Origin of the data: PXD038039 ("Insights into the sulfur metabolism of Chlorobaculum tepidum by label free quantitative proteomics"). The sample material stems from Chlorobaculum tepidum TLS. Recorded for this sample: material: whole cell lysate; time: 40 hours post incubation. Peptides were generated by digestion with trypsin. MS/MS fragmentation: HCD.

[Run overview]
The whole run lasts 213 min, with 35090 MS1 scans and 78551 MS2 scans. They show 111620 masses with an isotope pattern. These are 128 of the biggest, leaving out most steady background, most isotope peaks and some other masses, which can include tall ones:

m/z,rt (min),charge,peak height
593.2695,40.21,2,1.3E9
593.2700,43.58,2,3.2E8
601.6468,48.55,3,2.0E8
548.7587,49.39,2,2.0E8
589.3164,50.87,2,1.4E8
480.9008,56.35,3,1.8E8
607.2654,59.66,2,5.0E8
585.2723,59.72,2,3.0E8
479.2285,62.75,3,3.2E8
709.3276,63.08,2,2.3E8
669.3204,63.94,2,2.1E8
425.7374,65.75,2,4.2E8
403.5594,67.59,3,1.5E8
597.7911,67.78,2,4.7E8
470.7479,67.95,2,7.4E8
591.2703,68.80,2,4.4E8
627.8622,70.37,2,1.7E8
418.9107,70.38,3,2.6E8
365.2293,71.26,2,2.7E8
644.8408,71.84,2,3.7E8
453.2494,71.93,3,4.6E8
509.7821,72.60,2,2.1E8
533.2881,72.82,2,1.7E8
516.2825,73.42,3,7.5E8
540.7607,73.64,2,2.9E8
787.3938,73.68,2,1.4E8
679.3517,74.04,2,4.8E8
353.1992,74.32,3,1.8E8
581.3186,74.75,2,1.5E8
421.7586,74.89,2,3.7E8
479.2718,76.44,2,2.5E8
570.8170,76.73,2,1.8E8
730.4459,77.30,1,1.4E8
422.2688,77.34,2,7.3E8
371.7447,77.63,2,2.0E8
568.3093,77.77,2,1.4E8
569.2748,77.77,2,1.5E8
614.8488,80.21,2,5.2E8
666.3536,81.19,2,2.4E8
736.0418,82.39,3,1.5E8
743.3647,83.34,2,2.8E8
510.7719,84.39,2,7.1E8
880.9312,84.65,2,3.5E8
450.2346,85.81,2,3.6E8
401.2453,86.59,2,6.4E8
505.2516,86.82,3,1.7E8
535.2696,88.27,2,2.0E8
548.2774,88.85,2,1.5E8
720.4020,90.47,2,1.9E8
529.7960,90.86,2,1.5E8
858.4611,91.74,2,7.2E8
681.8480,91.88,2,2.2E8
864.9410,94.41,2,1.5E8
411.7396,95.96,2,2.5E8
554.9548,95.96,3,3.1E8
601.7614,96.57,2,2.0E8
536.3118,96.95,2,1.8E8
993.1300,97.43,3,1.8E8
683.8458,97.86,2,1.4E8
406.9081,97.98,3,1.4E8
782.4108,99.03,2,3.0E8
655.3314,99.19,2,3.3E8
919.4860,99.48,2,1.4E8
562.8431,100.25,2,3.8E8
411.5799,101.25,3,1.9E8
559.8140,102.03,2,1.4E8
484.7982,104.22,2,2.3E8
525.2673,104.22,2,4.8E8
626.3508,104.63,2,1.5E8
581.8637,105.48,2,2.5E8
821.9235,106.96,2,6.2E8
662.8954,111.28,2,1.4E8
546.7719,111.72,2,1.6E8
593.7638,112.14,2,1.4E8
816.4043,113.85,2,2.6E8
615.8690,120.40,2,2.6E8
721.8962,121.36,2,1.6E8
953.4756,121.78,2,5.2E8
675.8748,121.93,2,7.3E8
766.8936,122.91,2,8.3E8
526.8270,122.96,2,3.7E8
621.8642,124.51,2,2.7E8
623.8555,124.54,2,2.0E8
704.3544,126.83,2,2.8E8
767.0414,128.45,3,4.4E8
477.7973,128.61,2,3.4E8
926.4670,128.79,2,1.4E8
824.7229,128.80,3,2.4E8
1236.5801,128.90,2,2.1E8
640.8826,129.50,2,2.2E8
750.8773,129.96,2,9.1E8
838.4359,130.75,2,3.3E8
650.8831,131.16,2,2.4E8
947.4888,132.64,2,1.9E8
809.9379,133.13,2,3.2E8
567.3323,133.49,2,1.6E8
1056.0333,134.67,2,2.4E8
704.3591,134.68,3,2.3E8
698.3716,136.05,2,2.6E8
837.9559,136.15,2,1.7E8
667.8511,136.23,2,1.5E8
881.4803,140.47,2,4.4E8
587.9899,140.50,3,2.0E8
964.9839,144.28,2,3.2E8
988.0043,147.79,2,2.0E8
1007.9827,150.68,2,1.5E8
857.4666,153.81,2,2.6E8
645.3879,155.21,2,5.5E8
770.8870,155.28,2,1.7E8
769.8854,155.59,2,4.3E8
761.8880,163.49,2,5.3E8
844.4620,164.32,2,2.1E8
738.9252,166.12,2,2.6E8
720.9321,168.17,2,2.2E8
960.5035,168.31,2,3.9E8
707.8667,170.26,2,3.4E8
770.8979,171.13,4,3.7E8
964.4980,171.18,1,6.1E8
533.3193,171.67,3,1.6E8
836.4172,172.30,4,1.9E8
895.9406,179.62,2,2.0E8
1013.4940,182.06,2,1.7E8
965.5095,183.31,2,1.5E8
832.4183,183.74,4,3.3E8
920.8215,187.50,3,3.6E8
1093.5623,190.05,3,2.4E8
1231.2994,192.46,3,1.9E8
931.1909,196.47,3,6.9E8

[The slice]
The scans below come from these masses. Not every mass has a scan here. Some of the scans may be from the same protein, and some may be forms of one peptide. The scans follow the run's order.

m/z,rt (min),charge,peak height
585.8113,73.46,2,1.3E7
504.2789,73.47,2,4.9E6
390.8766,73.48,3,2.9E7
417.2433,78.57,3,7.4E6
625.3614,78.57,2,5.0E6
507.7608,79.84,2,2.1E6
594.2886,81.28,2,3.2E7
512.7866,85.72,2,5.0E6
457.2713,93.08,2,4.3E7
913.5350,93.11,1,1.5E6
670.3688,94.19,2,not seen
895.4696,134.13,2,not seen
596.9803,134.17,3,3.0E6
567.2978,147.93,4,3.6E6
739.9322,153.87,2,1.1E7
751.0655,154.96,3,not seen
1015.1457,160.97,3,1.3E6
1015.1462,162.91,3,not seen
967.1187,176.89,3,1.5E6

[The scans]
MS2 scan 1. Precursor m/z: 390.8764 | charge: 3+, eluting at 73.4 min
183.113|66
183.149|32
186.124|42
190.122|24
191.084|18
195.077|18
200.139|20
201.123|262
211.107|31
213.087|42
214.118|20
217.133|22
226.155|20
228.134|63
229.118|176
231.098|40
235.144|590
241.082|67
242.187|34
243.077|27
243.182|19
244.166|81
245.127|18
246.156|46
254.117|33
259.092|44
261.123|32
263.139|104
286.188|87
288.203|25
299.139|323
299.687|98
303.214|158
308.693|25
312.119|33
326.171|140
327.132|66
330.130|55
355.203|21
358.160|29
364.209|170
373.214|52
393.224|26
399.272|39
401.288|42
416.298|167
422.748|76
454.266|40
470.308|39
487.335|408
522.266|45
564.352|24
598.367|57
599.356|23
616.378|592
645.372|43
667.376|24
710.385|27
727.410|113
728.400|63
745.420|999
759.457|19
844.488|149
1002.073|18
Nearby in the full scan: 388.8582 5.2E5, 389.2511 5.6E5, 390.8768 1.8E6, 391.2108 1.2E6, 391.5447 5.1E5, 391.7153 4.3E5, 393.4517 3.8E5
Peptide: YYVEEALKR (99%)
Source protein: Acetylornithine aminotransferase (argD, P59316)
Peaks accounted for: 200.139 [y(3)-NH3^2], 201.123 [int(VE-CO)], 211.107 [int(VE-H2O)], 229.118 [int(VE)], 231.098 [int(EE-CO)], 235.144 [int(YV-CO)], 241.082 [int(EE-H2O)], 242.187 [int(LK)], 259.092 [int(EE)], 263.139 [int(YV)], 286.188 [y(2)-NH3], 299.139 [a(2)], 299.687 [y(5)-H2O^2], 303.214 [y(2)], 308.693 [y(5)^2], 312.119 [int(EEA-H2O)], 327.132 [b(2)], 330.130 [int(EEA)], 358.160 [int(VEE)], 364.209 [y(6)-H2O^2], 373.214 [y(6)^2], 399.272 [y(3)-NH3], 416.298 [y(3)], 422.748 [y(7)^2], 470.308 [y(4)-NH3], 487.335 [y(4)], 598.367 [y(5)-H2O], 599.356 [y(5)-NH3], 616.378 [y(5)], 727.410 [y(6)-H2O], 728.400 [y(6)-NH3], 745.420 [y(6)], 844.488 [y(7)]

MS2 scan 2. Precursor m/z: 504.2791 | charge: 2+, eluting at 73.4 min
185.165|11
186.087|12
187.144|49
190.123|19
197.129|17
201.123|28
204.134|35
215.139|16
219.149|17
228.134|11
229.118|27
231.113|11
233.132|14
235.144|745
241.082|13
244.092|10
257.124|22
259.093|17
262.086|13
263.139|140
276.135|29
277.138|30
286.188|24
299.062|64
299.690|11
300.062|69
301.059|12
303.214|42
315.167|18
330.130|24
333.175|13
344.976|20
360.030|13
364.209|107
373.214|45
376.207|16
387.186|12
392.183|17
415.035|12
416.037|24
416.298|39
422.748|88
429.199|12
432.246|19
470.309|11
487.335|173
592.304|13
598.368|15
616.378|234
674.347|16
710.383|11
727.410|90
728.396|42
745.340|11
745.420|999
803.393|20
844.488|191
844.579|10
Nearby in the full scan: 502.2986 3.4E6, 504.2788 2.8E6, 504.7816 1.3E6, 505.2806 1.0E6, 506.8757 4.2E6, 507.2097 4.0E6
Relative to scan 1, this peptide measures about 163.06 Da lighter. The two peak together, so the shorter may have broken off the longer in the ion source. Shared peaks include scan 1's y(2), y(3), y(4), y(5), y(6), y(6)^2, y(7) and y(7)^2.
Peptide: YVEEALKR (99%)
Source protein: Acetylornithine aminotransferase (argD, P59316)
Peaks accounted for: 201.123 [int(VE-CO)], 229.118 [int(VE)], 235.144 [a(2)], 241.082 [int(EE-H2O)], 259.093 [int(EE)], 263.139 [b(2)], 286.188 [y(2)-NH3], 299.690 [y(5)-H2O^2], 303.214 [y(2)], 330.130 [int(EEA)], 364.209 [y(6)-H2O^2], 373.214 [y(6)^2], 392.183 [b(3)], 416.298 [y(3)], 422.748 [y(7)^2], 429.199 [int(VEEA)], 470.309 [y(4)-NH3], 487.335 [y(4)], 598.368 [y(5)-H2O], 616.378 [y(5)], 727.410 [y(6)-H2O], 728.396 [y(6)-NH3], 745.420 [y(6)], 844.488 [y(7)]

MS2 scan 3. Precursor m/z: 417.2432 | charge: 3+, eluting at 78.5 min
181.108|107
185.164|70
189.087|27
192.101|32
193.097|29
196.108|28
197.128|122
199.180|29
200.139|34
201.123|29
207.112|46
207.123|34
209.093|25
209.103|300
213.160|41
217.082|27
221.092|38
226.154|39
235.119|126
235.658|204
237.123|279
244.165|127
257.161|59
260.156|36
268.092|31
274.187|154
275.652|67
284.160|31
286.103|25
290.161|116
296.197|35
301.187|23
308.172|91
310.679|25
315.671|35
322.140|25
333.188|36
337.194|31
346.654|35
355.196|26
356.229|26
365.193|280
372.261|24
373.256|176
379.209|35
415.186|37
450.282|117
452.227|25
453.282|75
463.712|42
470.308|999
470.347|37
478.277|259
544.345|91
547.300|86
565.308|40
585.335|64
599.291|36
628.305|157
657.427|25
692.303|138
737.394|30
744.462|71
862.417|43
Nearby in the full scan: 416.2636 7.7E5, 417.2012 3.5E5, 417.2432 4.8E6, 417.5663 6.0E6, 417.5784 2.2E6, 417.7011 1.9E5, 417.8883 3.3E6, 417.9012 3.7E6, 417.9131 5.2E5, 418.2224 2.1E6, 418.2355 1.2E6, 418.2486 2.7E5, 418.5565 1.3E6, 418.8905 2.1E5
Peptide: TYGALSLTAKPK (90%)
Source protein: Acetylornithine aminotransferase (argD, P59316)
Peaks accounted for: 226.154 [y(2)-H2O], 237.123 [a(2)], 244.165 [y(2)], 322.140 [b(3)], 372.261 [y(3)], 544.345 [y(5)], 657.427 [y(6)], 744.462 [y(7)]
Likely interfering peptide: HAVGLSTDPVVR/3 at m/z 417.57, with 209.103 [b(2)], 274.187 [y(2)], 308.172 [b(3)], 365.193 [b(4)], 373.256 [y(3)], 470.308 [y(4)], 478.277 [b(5)], 565.308 [b(6)], 585.335 [y(5)]

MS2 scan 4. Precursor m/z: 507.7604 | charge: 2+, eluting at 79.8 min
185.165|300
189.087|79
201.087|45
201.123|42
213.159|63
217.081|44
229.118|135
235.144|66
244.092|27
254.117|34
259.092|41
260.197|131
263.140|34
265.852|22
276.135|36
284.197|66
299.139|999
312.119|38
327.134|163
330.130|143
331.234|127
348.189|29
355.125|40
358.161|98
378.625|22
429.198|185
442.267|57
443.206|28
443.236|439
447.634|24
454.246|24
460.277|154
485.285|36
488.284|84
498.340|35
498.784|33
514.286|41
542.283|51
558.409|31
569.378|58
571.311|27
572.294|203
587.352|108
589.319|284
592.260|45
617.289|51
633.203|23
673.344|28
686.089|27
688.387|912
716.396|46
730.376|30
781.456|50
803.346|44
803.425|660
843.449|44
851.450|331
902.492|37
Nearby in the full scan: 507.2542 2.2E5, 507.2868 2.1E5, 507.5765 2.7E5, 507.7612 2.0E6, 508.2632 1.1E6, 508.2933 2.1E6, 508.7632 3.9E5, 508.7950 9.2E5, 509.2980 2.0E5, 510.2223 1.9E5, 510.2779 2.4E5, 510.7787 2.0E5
Compared with scan 1, this peptide measures about 156.10 Da lighter. Shared peaks include that scan's b(2). Shifted by that mass: scan 1's y(3) to 260.197 (y(2) here), y(4) to 331.234 (y(3) here), y(5) to 460.277 (y(4) here), y(6) to 589.319 (y(5) here), y(7) to 688.387 (y(6) here).
Peptide: YYVEEALK (99%)
Source protein: Acetylornithine aminotransferase (argD, P59316)
Peaks accounted for: 201.087 [int(EA)], 201.123 [int(VE-CO)], 229.118 [int(VE)], 235.144 [int(YV-CO)], 259.092 [int(EE)], 260.197 [y(2)], 263.140 [int(YV)], 299.139 [a(2)], 312.119 [int(EEA-H2O)], 327.134 [b(2)], 330.130 [int(EEA)], 331.234 [y(3)], 358.161 [int(VEE)], 429.198 [int(VEEA)], 442.267 [y(4)-H2O], 460.277 [y(4)], 571.311 [y(5)-H2O], 572.294 [y(5)-NH3], 589.319 [y(5)], 688.387 [y(6)], 851.450 [y(7)]
Likely interfering peptide: LVSEVALER/2 at m/z 508.29, with 213.159 [b(2)], 488.284 [y(4)], 587.352 [y(5)], 716.396 [y(6)], 803.425 [y(7)], 902.492 [y(8)]

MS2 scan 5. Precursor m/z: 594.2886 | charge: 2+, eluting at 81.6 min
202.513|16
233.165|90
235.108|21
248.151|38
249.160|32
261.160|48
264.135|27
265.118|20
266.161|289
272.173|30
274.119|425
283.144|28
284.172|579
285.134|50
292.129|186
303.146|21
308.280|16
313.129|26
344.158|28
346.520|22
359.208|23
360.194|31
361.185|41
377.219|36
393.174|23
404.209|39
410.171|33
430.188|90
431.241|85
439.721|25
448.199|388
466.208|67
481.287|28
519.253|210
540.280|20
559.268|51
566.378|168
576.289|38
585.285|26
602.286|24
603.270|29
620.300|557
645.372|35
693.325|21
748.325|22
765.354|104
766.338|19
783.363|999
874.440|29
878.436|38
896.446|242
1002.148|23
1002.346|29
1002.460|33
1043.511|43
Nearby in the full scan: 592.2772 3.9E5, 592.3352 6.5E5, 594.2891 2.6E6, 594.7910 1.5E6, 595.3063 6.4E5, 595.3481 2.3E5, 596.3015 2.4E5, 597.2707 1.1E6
Peptide: GSFLYTASGER (99%)
Source protein: Acetylornithine aminotransferase (argD, P59316)
Peaks accounted for: 233.165 [int(FL-CO)], 235.108 [int(SF)], 261.160 [int(FL)], 264.135 [a(3)], 265.118 [int(YT)], 274.119 [b(3)-H2O], 292.129 [b(3)], 344.158 [y(3)-NH3], 361.185 [y(3)], 439.721 [y(8)-H2O^2], 519.253 [y(5)], 585.285 [precursor-H2O^2], 602.286 [y(6)-H2O], 603.270 [y(6)-NH3], 620.300 [y(6)], 765.354 [y(7)-H2O], 766.338 [y(7)-NH3], 783.363 [y(7)], 878.436 [y(8)-H2O], 896.446 [y(8)], 1043.511 [y(9)]

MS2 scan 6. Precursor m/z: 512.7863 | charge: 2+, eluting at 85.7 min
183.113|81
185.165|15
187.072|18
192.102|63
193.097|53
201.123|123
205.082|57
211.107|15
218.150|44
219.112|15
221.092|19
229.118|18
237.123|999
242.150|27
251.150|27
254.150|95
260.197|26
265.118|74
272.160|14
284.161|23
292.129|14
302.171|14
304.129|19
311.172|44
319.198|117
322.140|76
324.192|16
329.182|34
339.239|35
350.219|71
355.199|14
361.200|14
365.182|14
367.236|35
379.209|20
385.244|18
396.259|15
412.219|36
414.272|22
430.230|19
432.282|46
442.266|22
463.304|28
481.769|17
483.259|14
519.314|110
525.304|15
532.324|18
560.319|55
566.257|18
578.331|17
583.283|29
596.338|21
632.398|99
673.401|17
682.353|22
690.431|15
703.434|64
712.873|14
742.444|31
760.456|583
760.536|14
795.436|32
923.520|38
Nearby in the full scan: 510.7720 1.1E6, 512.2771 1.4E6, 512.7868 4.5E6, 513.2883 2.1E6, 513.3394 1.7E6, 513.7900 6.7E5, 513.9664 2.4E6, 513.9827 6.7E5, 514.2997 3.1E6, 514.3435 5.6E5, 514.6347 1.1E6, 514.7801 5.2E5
Compared with scan 3, the neutral mass is about 225.15 Da lighter. Recurring here: scan 3's b(3). Shifted by that mass: that scan's y(5) to 319.198 (y(3) here), y(6) to 432.282 (y(4) here), y(7) to 519.314 (y(5) here).
Peptide: TYGALSLTAK (99%)
Source protein: Acetylornithine aminotransferase (argD, P59316)
Peaks accounted for: 193.097 [int(YG-CO)], 201.123 [y(2)-NH3], 218.150 [y(2)], 221.092 [int(YG)], 237.123 [a(2)], 242.150 [int(GAL)], 254.150 [int(ALS-H2O)], 265.118 [b(2)], 272.160 [int(ALS)], 292.129 [int(YGA)], 302.171 [y(3)-NH3], 304.129 [b(3)-H2O], 319.198 [y(3)], 322.140 [b(3)], 329.182 [int(GALS)], 385.244 [int(ALSL)], 414.272 [y(4)-H2O], 432.282 [y(4)], 519.314 [y(5)], 632.398 [y(6)], 703.434 [y(7)], 742.444 [y(8)-H2O], 760.456 [y(8)], 923.520 [y(9)]

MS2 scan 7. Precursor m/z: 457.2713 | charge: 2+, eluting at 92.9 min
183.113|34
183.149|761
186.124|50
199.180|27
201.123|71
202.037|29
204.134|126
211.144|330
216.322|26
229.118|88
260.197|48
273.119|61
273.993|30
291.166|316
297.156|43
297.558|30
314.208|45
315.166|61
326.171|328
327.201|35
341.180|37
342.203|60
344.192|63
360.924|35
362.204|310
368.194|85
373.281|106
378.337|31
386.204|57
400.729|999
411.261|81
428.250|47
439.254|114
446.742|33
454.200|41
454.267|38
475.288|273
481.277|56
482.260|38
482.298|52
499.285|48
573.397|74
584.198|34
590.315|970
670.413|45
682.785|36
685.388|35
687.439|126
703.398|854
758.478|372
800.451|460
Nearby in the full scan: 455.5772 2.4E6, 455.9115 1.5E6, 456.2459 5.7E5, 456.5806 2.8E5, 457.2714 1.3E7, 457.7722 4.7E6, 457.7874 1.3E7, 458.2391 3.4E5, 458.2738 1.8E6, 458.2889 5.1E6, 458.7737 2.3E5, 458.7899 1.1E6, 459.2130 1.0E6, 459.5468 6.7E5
Peptide: LPLDIASGK (99%)
Source protein: Acetylornithine aminotransferase (argD, P59316)
Peaks accounted for: 183.149 [a(2)], 186.124 [y(2)-H2O], 201.123 [int(LD-CO)], 204.134 [y(2)], 211.144 [b(2)], 229.118 [int(LD)], 291.166 [y(3)], 326.171 [int(PLD)], 342.203 [int(LDI)], 344.192 [y(4)-H2O], 362.204 [y(4)], 400.729 [y(8)^2], 411.261 [a(4)], 439.254 [b(4)], 475.288 [y(5)], 590.315 [y(6)], 685.388 [y(7)-H2O], 703.398 [y(7)], 800.451 [y(8)]
Likely interfering peptide: GVANSILIK/2 at m/z 457.79, with 260.197 [y(2)], 373.281 [y(3)], 573.397 [y(5)], 687.439 [y(6)], 758.478 [y(7)]

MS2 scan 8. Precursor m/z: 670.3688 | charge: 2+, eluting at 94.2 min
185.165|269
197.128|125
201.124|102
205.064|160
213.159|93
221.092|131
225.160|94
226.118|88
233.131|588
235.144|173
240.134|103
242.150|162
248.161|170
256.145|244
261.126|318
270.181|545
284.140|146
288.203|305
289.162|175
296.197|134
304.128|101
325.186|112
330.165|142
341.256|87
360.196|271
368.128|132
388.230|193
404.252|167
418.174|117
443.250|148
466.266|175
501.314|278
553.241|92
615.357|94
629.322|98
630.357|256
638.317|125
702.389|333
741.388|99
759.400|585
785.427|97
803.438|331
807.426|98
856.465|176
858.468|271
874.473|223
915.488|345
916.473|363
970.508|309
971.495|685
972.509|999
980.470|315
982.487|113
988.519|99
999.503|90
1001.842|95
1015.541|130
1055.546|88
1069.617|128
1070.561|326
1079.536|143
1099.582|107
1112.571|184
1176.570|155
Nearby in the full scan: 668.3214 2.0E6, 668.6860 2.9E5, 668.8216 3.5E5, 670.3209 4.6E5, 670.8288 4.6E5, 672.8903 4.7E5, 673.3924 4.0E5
Peptide: GVLVN[Ammonia-loss]ATSNNVIR (75%)
Source protein: Acetylornithine aminotransferase (argD, P59316), if the peptide is right
Peaks accounted for: 270.181 [b(3)], 288.203 [y(2)], 466.266 [b(5)], 501.314 [y(4)], 615.357 [y(5)], 702.389 [y(6)], 785.427 [y(7)-H2O], 803.438 [y(7)], 856.465 [y(8)-H2O], 874.473 [y(8)], 971.495 [y(9)], 1070.561 [y(10)]

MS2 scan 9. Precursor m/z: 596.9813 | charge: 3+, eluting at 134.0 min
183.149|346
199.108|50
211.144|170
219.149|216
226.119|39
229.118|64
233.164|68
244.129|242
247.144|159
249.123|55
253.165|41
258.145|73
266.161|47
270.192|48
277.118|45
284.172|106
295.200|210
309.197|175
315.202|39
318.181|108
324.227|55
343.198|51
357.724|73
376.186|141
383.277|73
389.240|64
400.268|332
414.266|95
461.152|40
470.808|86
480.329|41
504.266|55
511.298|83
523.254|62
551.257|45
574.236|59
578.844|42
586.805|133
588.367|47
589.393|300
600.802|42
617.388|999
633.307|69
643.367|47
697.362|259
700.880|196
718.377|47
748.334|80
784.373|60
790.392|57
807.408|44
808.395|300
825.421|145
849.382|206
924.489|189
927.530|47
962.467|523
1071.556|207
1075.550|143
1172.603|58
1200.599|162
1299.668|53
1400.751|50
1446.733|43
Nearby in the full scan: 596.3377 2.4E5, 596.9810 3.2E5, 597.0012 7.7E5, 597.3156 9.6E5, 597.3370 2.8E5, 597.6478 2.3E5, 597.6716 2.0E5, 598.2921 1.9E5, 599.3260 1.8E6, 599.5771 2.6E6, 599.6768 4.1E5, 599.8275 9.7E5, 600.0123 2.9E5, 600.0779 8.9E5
Peptide: TAAVFVEFVQGEGGIHK (99%)
Source protein: Acetylornithine aminotransferase (argD, P59316)
Peaks accounted for: 226.119 [b(3)-H2O], 244.129 [b(3)], 266.161 [y(2)-H2O], 284.172 [y(2)], 315.202 [a(4)], 318.181 [int(AVF)], 343.198 [b(4)], 376.186 [int(FVE)], 511.298 [y(5)], 523.254 [int(FVEF)], 600.802 [y(11)^2], 697.362 [y(7)], 718.377 [b(7)], 807.408 [y(8)-H2O], 808.395 [y(8)-NH3], 825.421 [y(8)], 924.489 [y(9)], 1071.556 [y(10)], 1075.550 [b(10)-NH3], 1200.599 [y(11)], 1299.668 [y(12)], 1446.733 [y(13)]
Likely interfering peptide: IRIPHPILTDEDLEK/3 at m/z 597.00, with 270.192 [b(2)], 383.277 [b(3)], 389.240 [y(3)], 480.329 [b(4)], 504.266 [y(4)], 617.388 [b(5)], 633.307 [y(5)], 748.334 [y(6)], 849.382 [y(7)], 962.467 [y(8)], 1172.603 [y(10)], 1400.751 [b(12)]

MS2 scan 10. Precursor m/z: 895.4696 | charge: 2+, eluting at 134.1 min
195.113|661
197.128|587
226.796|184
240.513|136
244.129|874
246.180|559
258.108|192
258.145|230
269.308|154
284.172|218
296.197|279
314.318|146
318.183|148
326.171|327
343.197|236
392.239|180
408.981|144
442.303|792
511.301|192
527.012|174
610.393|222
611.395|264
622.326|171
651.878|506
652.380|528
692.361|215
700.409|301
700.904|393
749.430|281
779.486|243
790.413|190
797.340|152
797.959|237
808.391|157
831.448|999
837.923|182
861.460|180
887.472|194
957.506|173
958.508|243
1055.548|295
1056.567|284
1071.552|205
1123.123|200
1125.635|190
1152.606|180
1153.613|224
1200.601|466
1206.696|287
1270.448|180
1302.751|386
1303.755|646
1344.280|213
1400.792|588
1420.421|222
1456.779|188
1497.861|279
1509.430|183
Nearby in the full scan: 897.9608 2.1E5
Peptide: TAAVFVEFVQGEGGIHK picked at isotope +1 (85%)
Source protein: Acetylornithine aminotransferase (argD, P59316)
Peaks accounted for: 244.129 [b(3)], 284.172 [y(2)], 343.197 [b(4)], 511.301 [y(5)], 622.326 [y(6)-H2O], 808.391 [y(8)-NH3], 1071.552 [y(10)], 1200.601 [y(11)]

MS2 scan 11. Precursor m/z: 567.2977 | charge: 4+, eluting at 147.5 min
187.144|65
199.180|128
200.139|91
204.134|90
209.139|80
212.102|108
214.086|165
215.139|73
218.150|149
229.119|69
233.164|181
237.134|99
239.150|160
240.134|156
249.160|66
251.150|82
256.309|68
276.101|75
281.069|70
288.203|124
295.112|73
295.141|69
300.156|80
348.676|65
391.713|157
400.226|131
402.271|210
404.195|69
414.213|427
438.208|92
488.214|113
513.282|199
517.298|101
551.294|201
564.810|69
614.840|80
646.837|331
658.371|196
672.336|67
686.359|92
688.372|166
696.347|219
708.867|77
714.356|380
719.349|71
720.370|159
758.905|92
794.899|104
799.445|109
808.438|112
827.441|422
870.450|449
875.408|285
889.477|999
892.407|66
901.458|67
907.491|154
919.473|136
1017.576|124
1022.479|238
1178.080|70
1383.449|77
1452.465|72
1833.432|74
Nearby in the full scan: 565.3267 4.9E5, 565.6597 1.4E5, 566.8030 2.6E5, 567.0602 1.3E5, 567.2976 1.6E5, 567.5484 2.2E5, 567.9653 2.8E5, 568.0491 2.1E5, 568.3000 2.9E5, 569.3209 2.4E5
Peptide: YIHVSNLFM[Oxidation]QKPQFDLAAK (99%)
Source protein: Acetylornithine aminotransferase (argD, P59316)
Peaks accounted for: 200.139 [y(2)-H2O], 209.139 [int(HV-CO)], 218.150 [y(2)], 229.119 [int(DL)], 237.134 [int(HV)], 249.160 [a(2)], 251.150 [int(IH)], 276.101 [int(M[Oxidation]Q)], 295.112 [int(FM[Oxidation])], 300.156 [int(DLA)], 348.676 [b(6)-H2O^2], 402.271 [y(4)], 404.195 [int(M[Oxidation]QK)], 414.213 [b(3)], 438.208 [int(HVSN)], 488.214 [int(PQFD)], 513.282 [b(4)], 517.298 [y(5)], 551.294 [precursor-CH4SO^4], 564.810 [y(10)-NH3^2], 614.840 [y(11)-CH4SO^2], 646.837 [y(11)^2], 672.336 [int(PQFDLA)], 686.359 [a(6)], 688.372 [y(12)-CH4SO^2], 696.347 [b(6)-H2O], 714.356 [b(6)], 720.370 [y(12)^2], 799.445 [a(7)], 827.441 [b(7)], 889.477 [y(8)], 1017.576 [y(9)]

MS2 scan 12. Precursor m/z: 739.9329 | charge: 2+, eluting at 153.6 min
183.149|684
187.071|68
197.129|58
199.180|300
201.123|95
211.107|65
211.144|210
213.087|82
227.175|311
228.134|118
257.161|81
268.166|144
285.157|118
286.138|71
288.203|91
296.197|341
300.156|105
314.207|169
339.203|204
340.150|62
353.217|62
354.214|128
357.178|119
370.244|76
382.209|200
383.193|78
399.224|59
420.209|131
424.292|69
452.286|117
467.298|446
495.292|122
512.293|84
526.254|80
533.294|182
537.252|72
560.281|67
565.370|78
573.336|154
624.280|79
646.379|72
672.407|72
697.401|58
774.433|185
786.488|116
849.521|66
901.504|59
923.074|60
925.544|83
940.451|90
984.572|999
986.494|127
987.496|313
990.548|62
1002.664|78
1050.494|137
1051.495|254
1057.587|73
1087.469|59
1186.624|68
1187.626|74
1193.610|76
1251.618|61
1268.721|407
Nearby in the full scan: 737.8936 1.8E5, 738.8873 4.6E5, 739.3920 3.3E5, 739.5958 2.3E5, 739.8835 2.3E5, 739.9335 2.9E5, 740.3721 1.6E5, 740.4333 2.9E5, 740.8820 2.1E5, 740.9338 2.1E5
Peptide: PLGGGLPLGAIIGSEK (99%)
Source protein: Acetylornithine aminotransferase (argD, P59316)
Peaks accounted for: 183.149 [a(2)], 211.144 [b(2)], 228.134 [int(LGG)], 268.166 [b(3)], 285.157 [int(LGGG)], 339.203 [int(PLGA)], 354.214 [a(5)], 382.209 [b(5)], 420.209 [y(4)], 452.286 [int(PLGAI)], 467.298 [a(6)], 495.292 [b(6)], 533.294 [y(5)], 565.370 [int(PLGAII)], 646.379 [y(6)], 774.433 [y(8)], 984.572 [y(10)], 1268.721 [y(14)]

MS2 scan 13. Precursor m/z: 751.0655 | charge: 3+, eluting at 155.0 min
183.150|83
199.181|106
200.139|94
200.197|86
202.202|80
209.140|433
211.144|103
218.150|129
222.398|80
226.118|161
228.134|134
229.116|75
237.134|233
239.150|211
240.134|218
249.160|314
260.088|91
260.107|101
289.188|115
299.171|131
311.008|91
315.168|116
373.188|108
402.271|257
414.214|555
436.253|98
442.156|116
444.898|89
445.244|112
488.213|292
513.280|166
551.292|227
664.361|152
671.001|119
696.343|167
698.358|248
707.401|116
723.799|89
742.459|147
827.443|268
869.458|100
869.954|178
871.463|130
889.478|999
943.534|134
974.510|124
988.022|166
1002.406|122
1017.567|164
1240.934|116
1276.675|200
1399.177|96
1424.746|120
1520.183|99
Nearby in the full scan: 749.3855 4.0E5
Peptide: YIHVSNLFMQKPQFDLAAK picked at isotope +1 (99%)
Source protein: Acetylornithine aminotransferase (argD, P59316)
Peaks accounted for: 200.139 [y(2)-H2O], 209.140 [int(HV-CO)], 218.150 [y(2)], 226.118 [int(PQ)], 228.134 [int(NL)], 229.116 [int(DL)], 237.134 [int(HV)], 249.160 [a(2)], 260.107 [int(MQ)], 289.188 [y(3)], 315.168 [int(SNL)], 373.188 [int(PQF)], 402.271 [y(4)], 414.214 [b(3)], 445.244 [y(8)^2], 488.213 [int(PQFD)], 513.280 [b(4)], 664.361 [y(6)], 696.343 [b(6)-H2O], 827.443 [b(7)], 869.458 [y(15)^2], 869.954 [y(15)^2+i], 871.463 [y(8)-H2O], 889.478 [y(8)], 974.510 [b(8)], 1017.567 [y(9)], 1276.675 [y(11)]

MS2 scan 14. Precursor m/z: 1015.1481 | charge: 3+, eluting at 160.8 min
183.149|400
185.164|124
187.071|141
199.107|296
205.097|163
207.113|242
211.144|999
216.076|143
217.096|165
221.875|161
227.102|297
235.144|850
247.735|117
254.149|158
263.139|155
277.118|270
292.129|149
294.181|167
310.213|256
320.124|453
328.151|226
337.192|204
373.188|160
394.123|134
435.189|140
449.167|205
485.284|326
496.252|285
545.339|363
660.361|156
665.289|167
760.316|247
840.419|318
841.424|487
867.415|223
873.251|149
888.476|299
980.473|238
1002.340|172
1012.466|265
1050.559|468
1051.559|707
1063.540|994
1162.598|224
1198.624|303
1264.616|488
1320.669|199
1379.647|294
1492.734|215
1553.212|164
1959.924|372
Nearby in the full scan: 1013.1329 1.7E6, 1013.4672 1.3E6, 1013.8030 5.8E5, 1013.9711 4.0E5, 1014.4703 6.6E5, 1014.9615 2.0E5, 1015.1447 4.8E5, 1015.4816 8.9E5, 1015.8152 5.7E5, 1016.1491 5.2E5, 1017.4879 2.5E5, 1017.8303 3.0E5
Peptide: YVDGFEPLVPETGM[Oxidation]IDFNDVEDLERK (90%)
Source protein: Acetylornithine aminotransferase (argD, P59316)
Peaks accounted for: 235.144 [a(2)], 263.139 [b(2)], 310.213 [int(PLV)], 320.124 [int(DGF)], 328.151 [int(PET)], 435.189 [b(4)], 449.167 [int(DGFE)], 545.339 [y(4)], 660.361 [y(5)], 888.476 [y(7)], 980.473 [y(17)-CH4SO^2], 1012.466 [y(17)^2], 1264.616 [y(10)], 1379.647 [y(11)], 1492.734 [y(12)], 1959.924 [y(17)-CH4SO]
Likely interfering peptide: SFGEM[Oxidation]FDFPLPEEPNVR/2 at m/z 1013.97, with 292.129 [b(3)], 485.284 [y(4)], 840.419 [y(7)], 1050.559 [y(9)]

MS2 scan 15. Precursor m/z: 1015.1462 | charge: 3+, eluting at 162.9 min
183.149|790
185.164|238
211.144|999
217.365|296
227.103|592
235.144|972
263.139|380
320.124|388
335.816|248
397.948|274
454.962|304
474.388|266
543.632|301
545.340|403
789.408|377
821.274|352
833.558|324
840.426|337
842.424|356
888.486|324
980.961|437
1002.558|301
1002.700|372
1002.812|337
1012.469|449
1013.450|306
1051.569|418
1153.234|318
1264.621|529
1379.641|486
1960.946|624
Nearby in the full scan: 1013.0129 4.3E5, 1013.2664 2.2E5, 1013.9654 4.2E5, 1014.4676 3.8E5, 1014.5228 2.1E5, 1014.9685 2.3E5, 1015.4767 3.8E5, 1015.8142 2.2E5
Same precursor as scan 14, but 2 min later. Shared peaks include that scan's b(2), y(4), y(7), y(10), y(11) and y(17)^2.
Peptide: YVDGFEPLVPETGM[Oxidation]IDFNDVEDLERK (90%)
Source protein: Acetylornithine aminotransferase (argD, P59316)
Peaks accounted for: 235.144 [a(2)], 263.139 [b(2)], 320.124 [int(DGF)], 545.340 [y(4)], 789.408 [y(6)], 888.486 [y(7)], 1012.469 [y(17)^2], 1264.621 [y(10)], 1379.641 [y(11)]

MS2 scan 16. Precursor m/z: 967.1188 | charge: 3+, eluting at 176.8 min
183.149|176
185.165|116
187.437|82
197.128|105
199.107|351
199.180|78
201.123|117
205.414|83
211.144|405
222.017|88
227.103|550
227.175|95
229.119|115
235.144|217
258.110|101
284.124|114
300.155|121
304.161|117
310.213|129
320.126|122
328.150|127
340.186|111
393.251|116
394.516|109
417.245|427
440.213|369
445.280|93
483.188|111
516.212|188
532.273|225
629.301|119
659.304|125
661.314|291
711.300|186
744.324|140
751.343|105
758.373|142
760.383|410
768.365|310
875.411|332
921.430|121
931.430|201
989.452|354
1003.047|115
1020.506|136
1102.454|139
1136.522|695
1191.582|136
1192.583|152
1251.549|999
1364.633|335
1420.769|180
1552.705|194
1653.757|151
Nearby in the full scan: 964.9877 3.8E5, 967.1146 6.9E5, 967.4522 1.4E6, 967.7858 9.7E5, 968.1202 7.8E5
Peptide: YVDGFEPLVPETGMIDFNDVEDLER (99%)
Source protein: Acetylornithine aminotransferase (argD, P59316)
Peaks accounted for: 183.149 [int(PL-CO)], 197.128 [int(VP)], 199.107 [int(EP-CO)], 201.123 [int(ID-CO)], 211.144 [int(PL)], 227.103 [int(EP)], 229.119 [int(ID)], 235.144 [a(2)], 304.161 [y(2)], 310.213 [int(PLV)], 320.126 [int(DGF)], 328.150 [int(PET)], 340.186 [int(EPL)], 417.245 [y(3)], 516.212 [int(PETGM)], 532.273 [y(4)], 629.301 [int(PETGMI)], 661.314 [y(5)], 711.300 [b(6)], 760.383 [y(6)], 875.411 [y(7)], 921.430 [b(8)], 989.452 [y(8)], 1020.506 [b(9)], 1136.522 [y(9)], 1251.549 [y(10)], 1364.633 [y(11)], 1552.705 [y(13)], 1653.757 [y(14)]

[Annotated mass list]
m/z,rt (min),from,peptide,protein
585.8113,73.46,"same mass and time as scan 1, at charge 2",YYVEEALKR,argD
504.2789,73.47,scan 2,YVEEALKR,argD
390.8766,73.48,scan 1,YYVEEALKR,argD
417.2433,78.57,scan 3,TYGALSLTAKPK,argD
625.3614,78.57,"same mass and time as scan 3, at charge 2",TYGALSLTAKPK,argD
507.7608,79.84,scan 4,YYVEEALK,argD
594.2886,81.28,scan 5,GSFLYTASGER,argD
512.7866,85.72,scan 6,TYGALSLTAK,argD
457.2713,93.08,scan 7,LPLDIASGK,argD
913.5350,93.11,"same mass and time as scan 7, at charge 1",LPLDIASGK,argD
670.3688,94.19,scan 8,GVLVN[Ammonia-loss]ATSNNVIR (uncertain),"argD, if the peptide is right"
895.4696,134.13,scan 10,TAAVFVEFVQGEGGIHK picked at isotope +1,argD
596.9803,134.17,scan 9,TAAVFVEFVQGEGGIHK,argD
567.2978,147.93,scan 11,YIHVSNLFM[Oxidation]QKPQFDLAAK,argD
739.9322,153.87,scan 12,PLGGGLPLGAIIGSEK,argD
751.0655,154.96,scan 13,YIHVSNLFMQKPQFDLAAK picked at isotope +1,argD
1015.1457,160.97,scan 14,YVDGFEPLVPETGM[Oxidation]IDFNDVEDLERK,argD
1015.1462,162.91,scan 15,YVDGFEPLVPETGM[Oxidation]IDFNDVEDLERK,argD
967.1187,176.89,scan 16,YVDGFEPLVPETGMIDFNDVEDLER,argD

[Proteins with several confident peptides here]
- Scans 1, 2, 3, 4, 5, 6, 7, 9, 10, 11, 12, 13, 14, 15 and 16: 12 peptides of Acetylornithine aminotransferase (argD, P59316). These scans cover residues 22-41, 72-90, 143-180, 185-201, 254-269 and 350-358 of its 400 residues. Scan 8 may belong here too.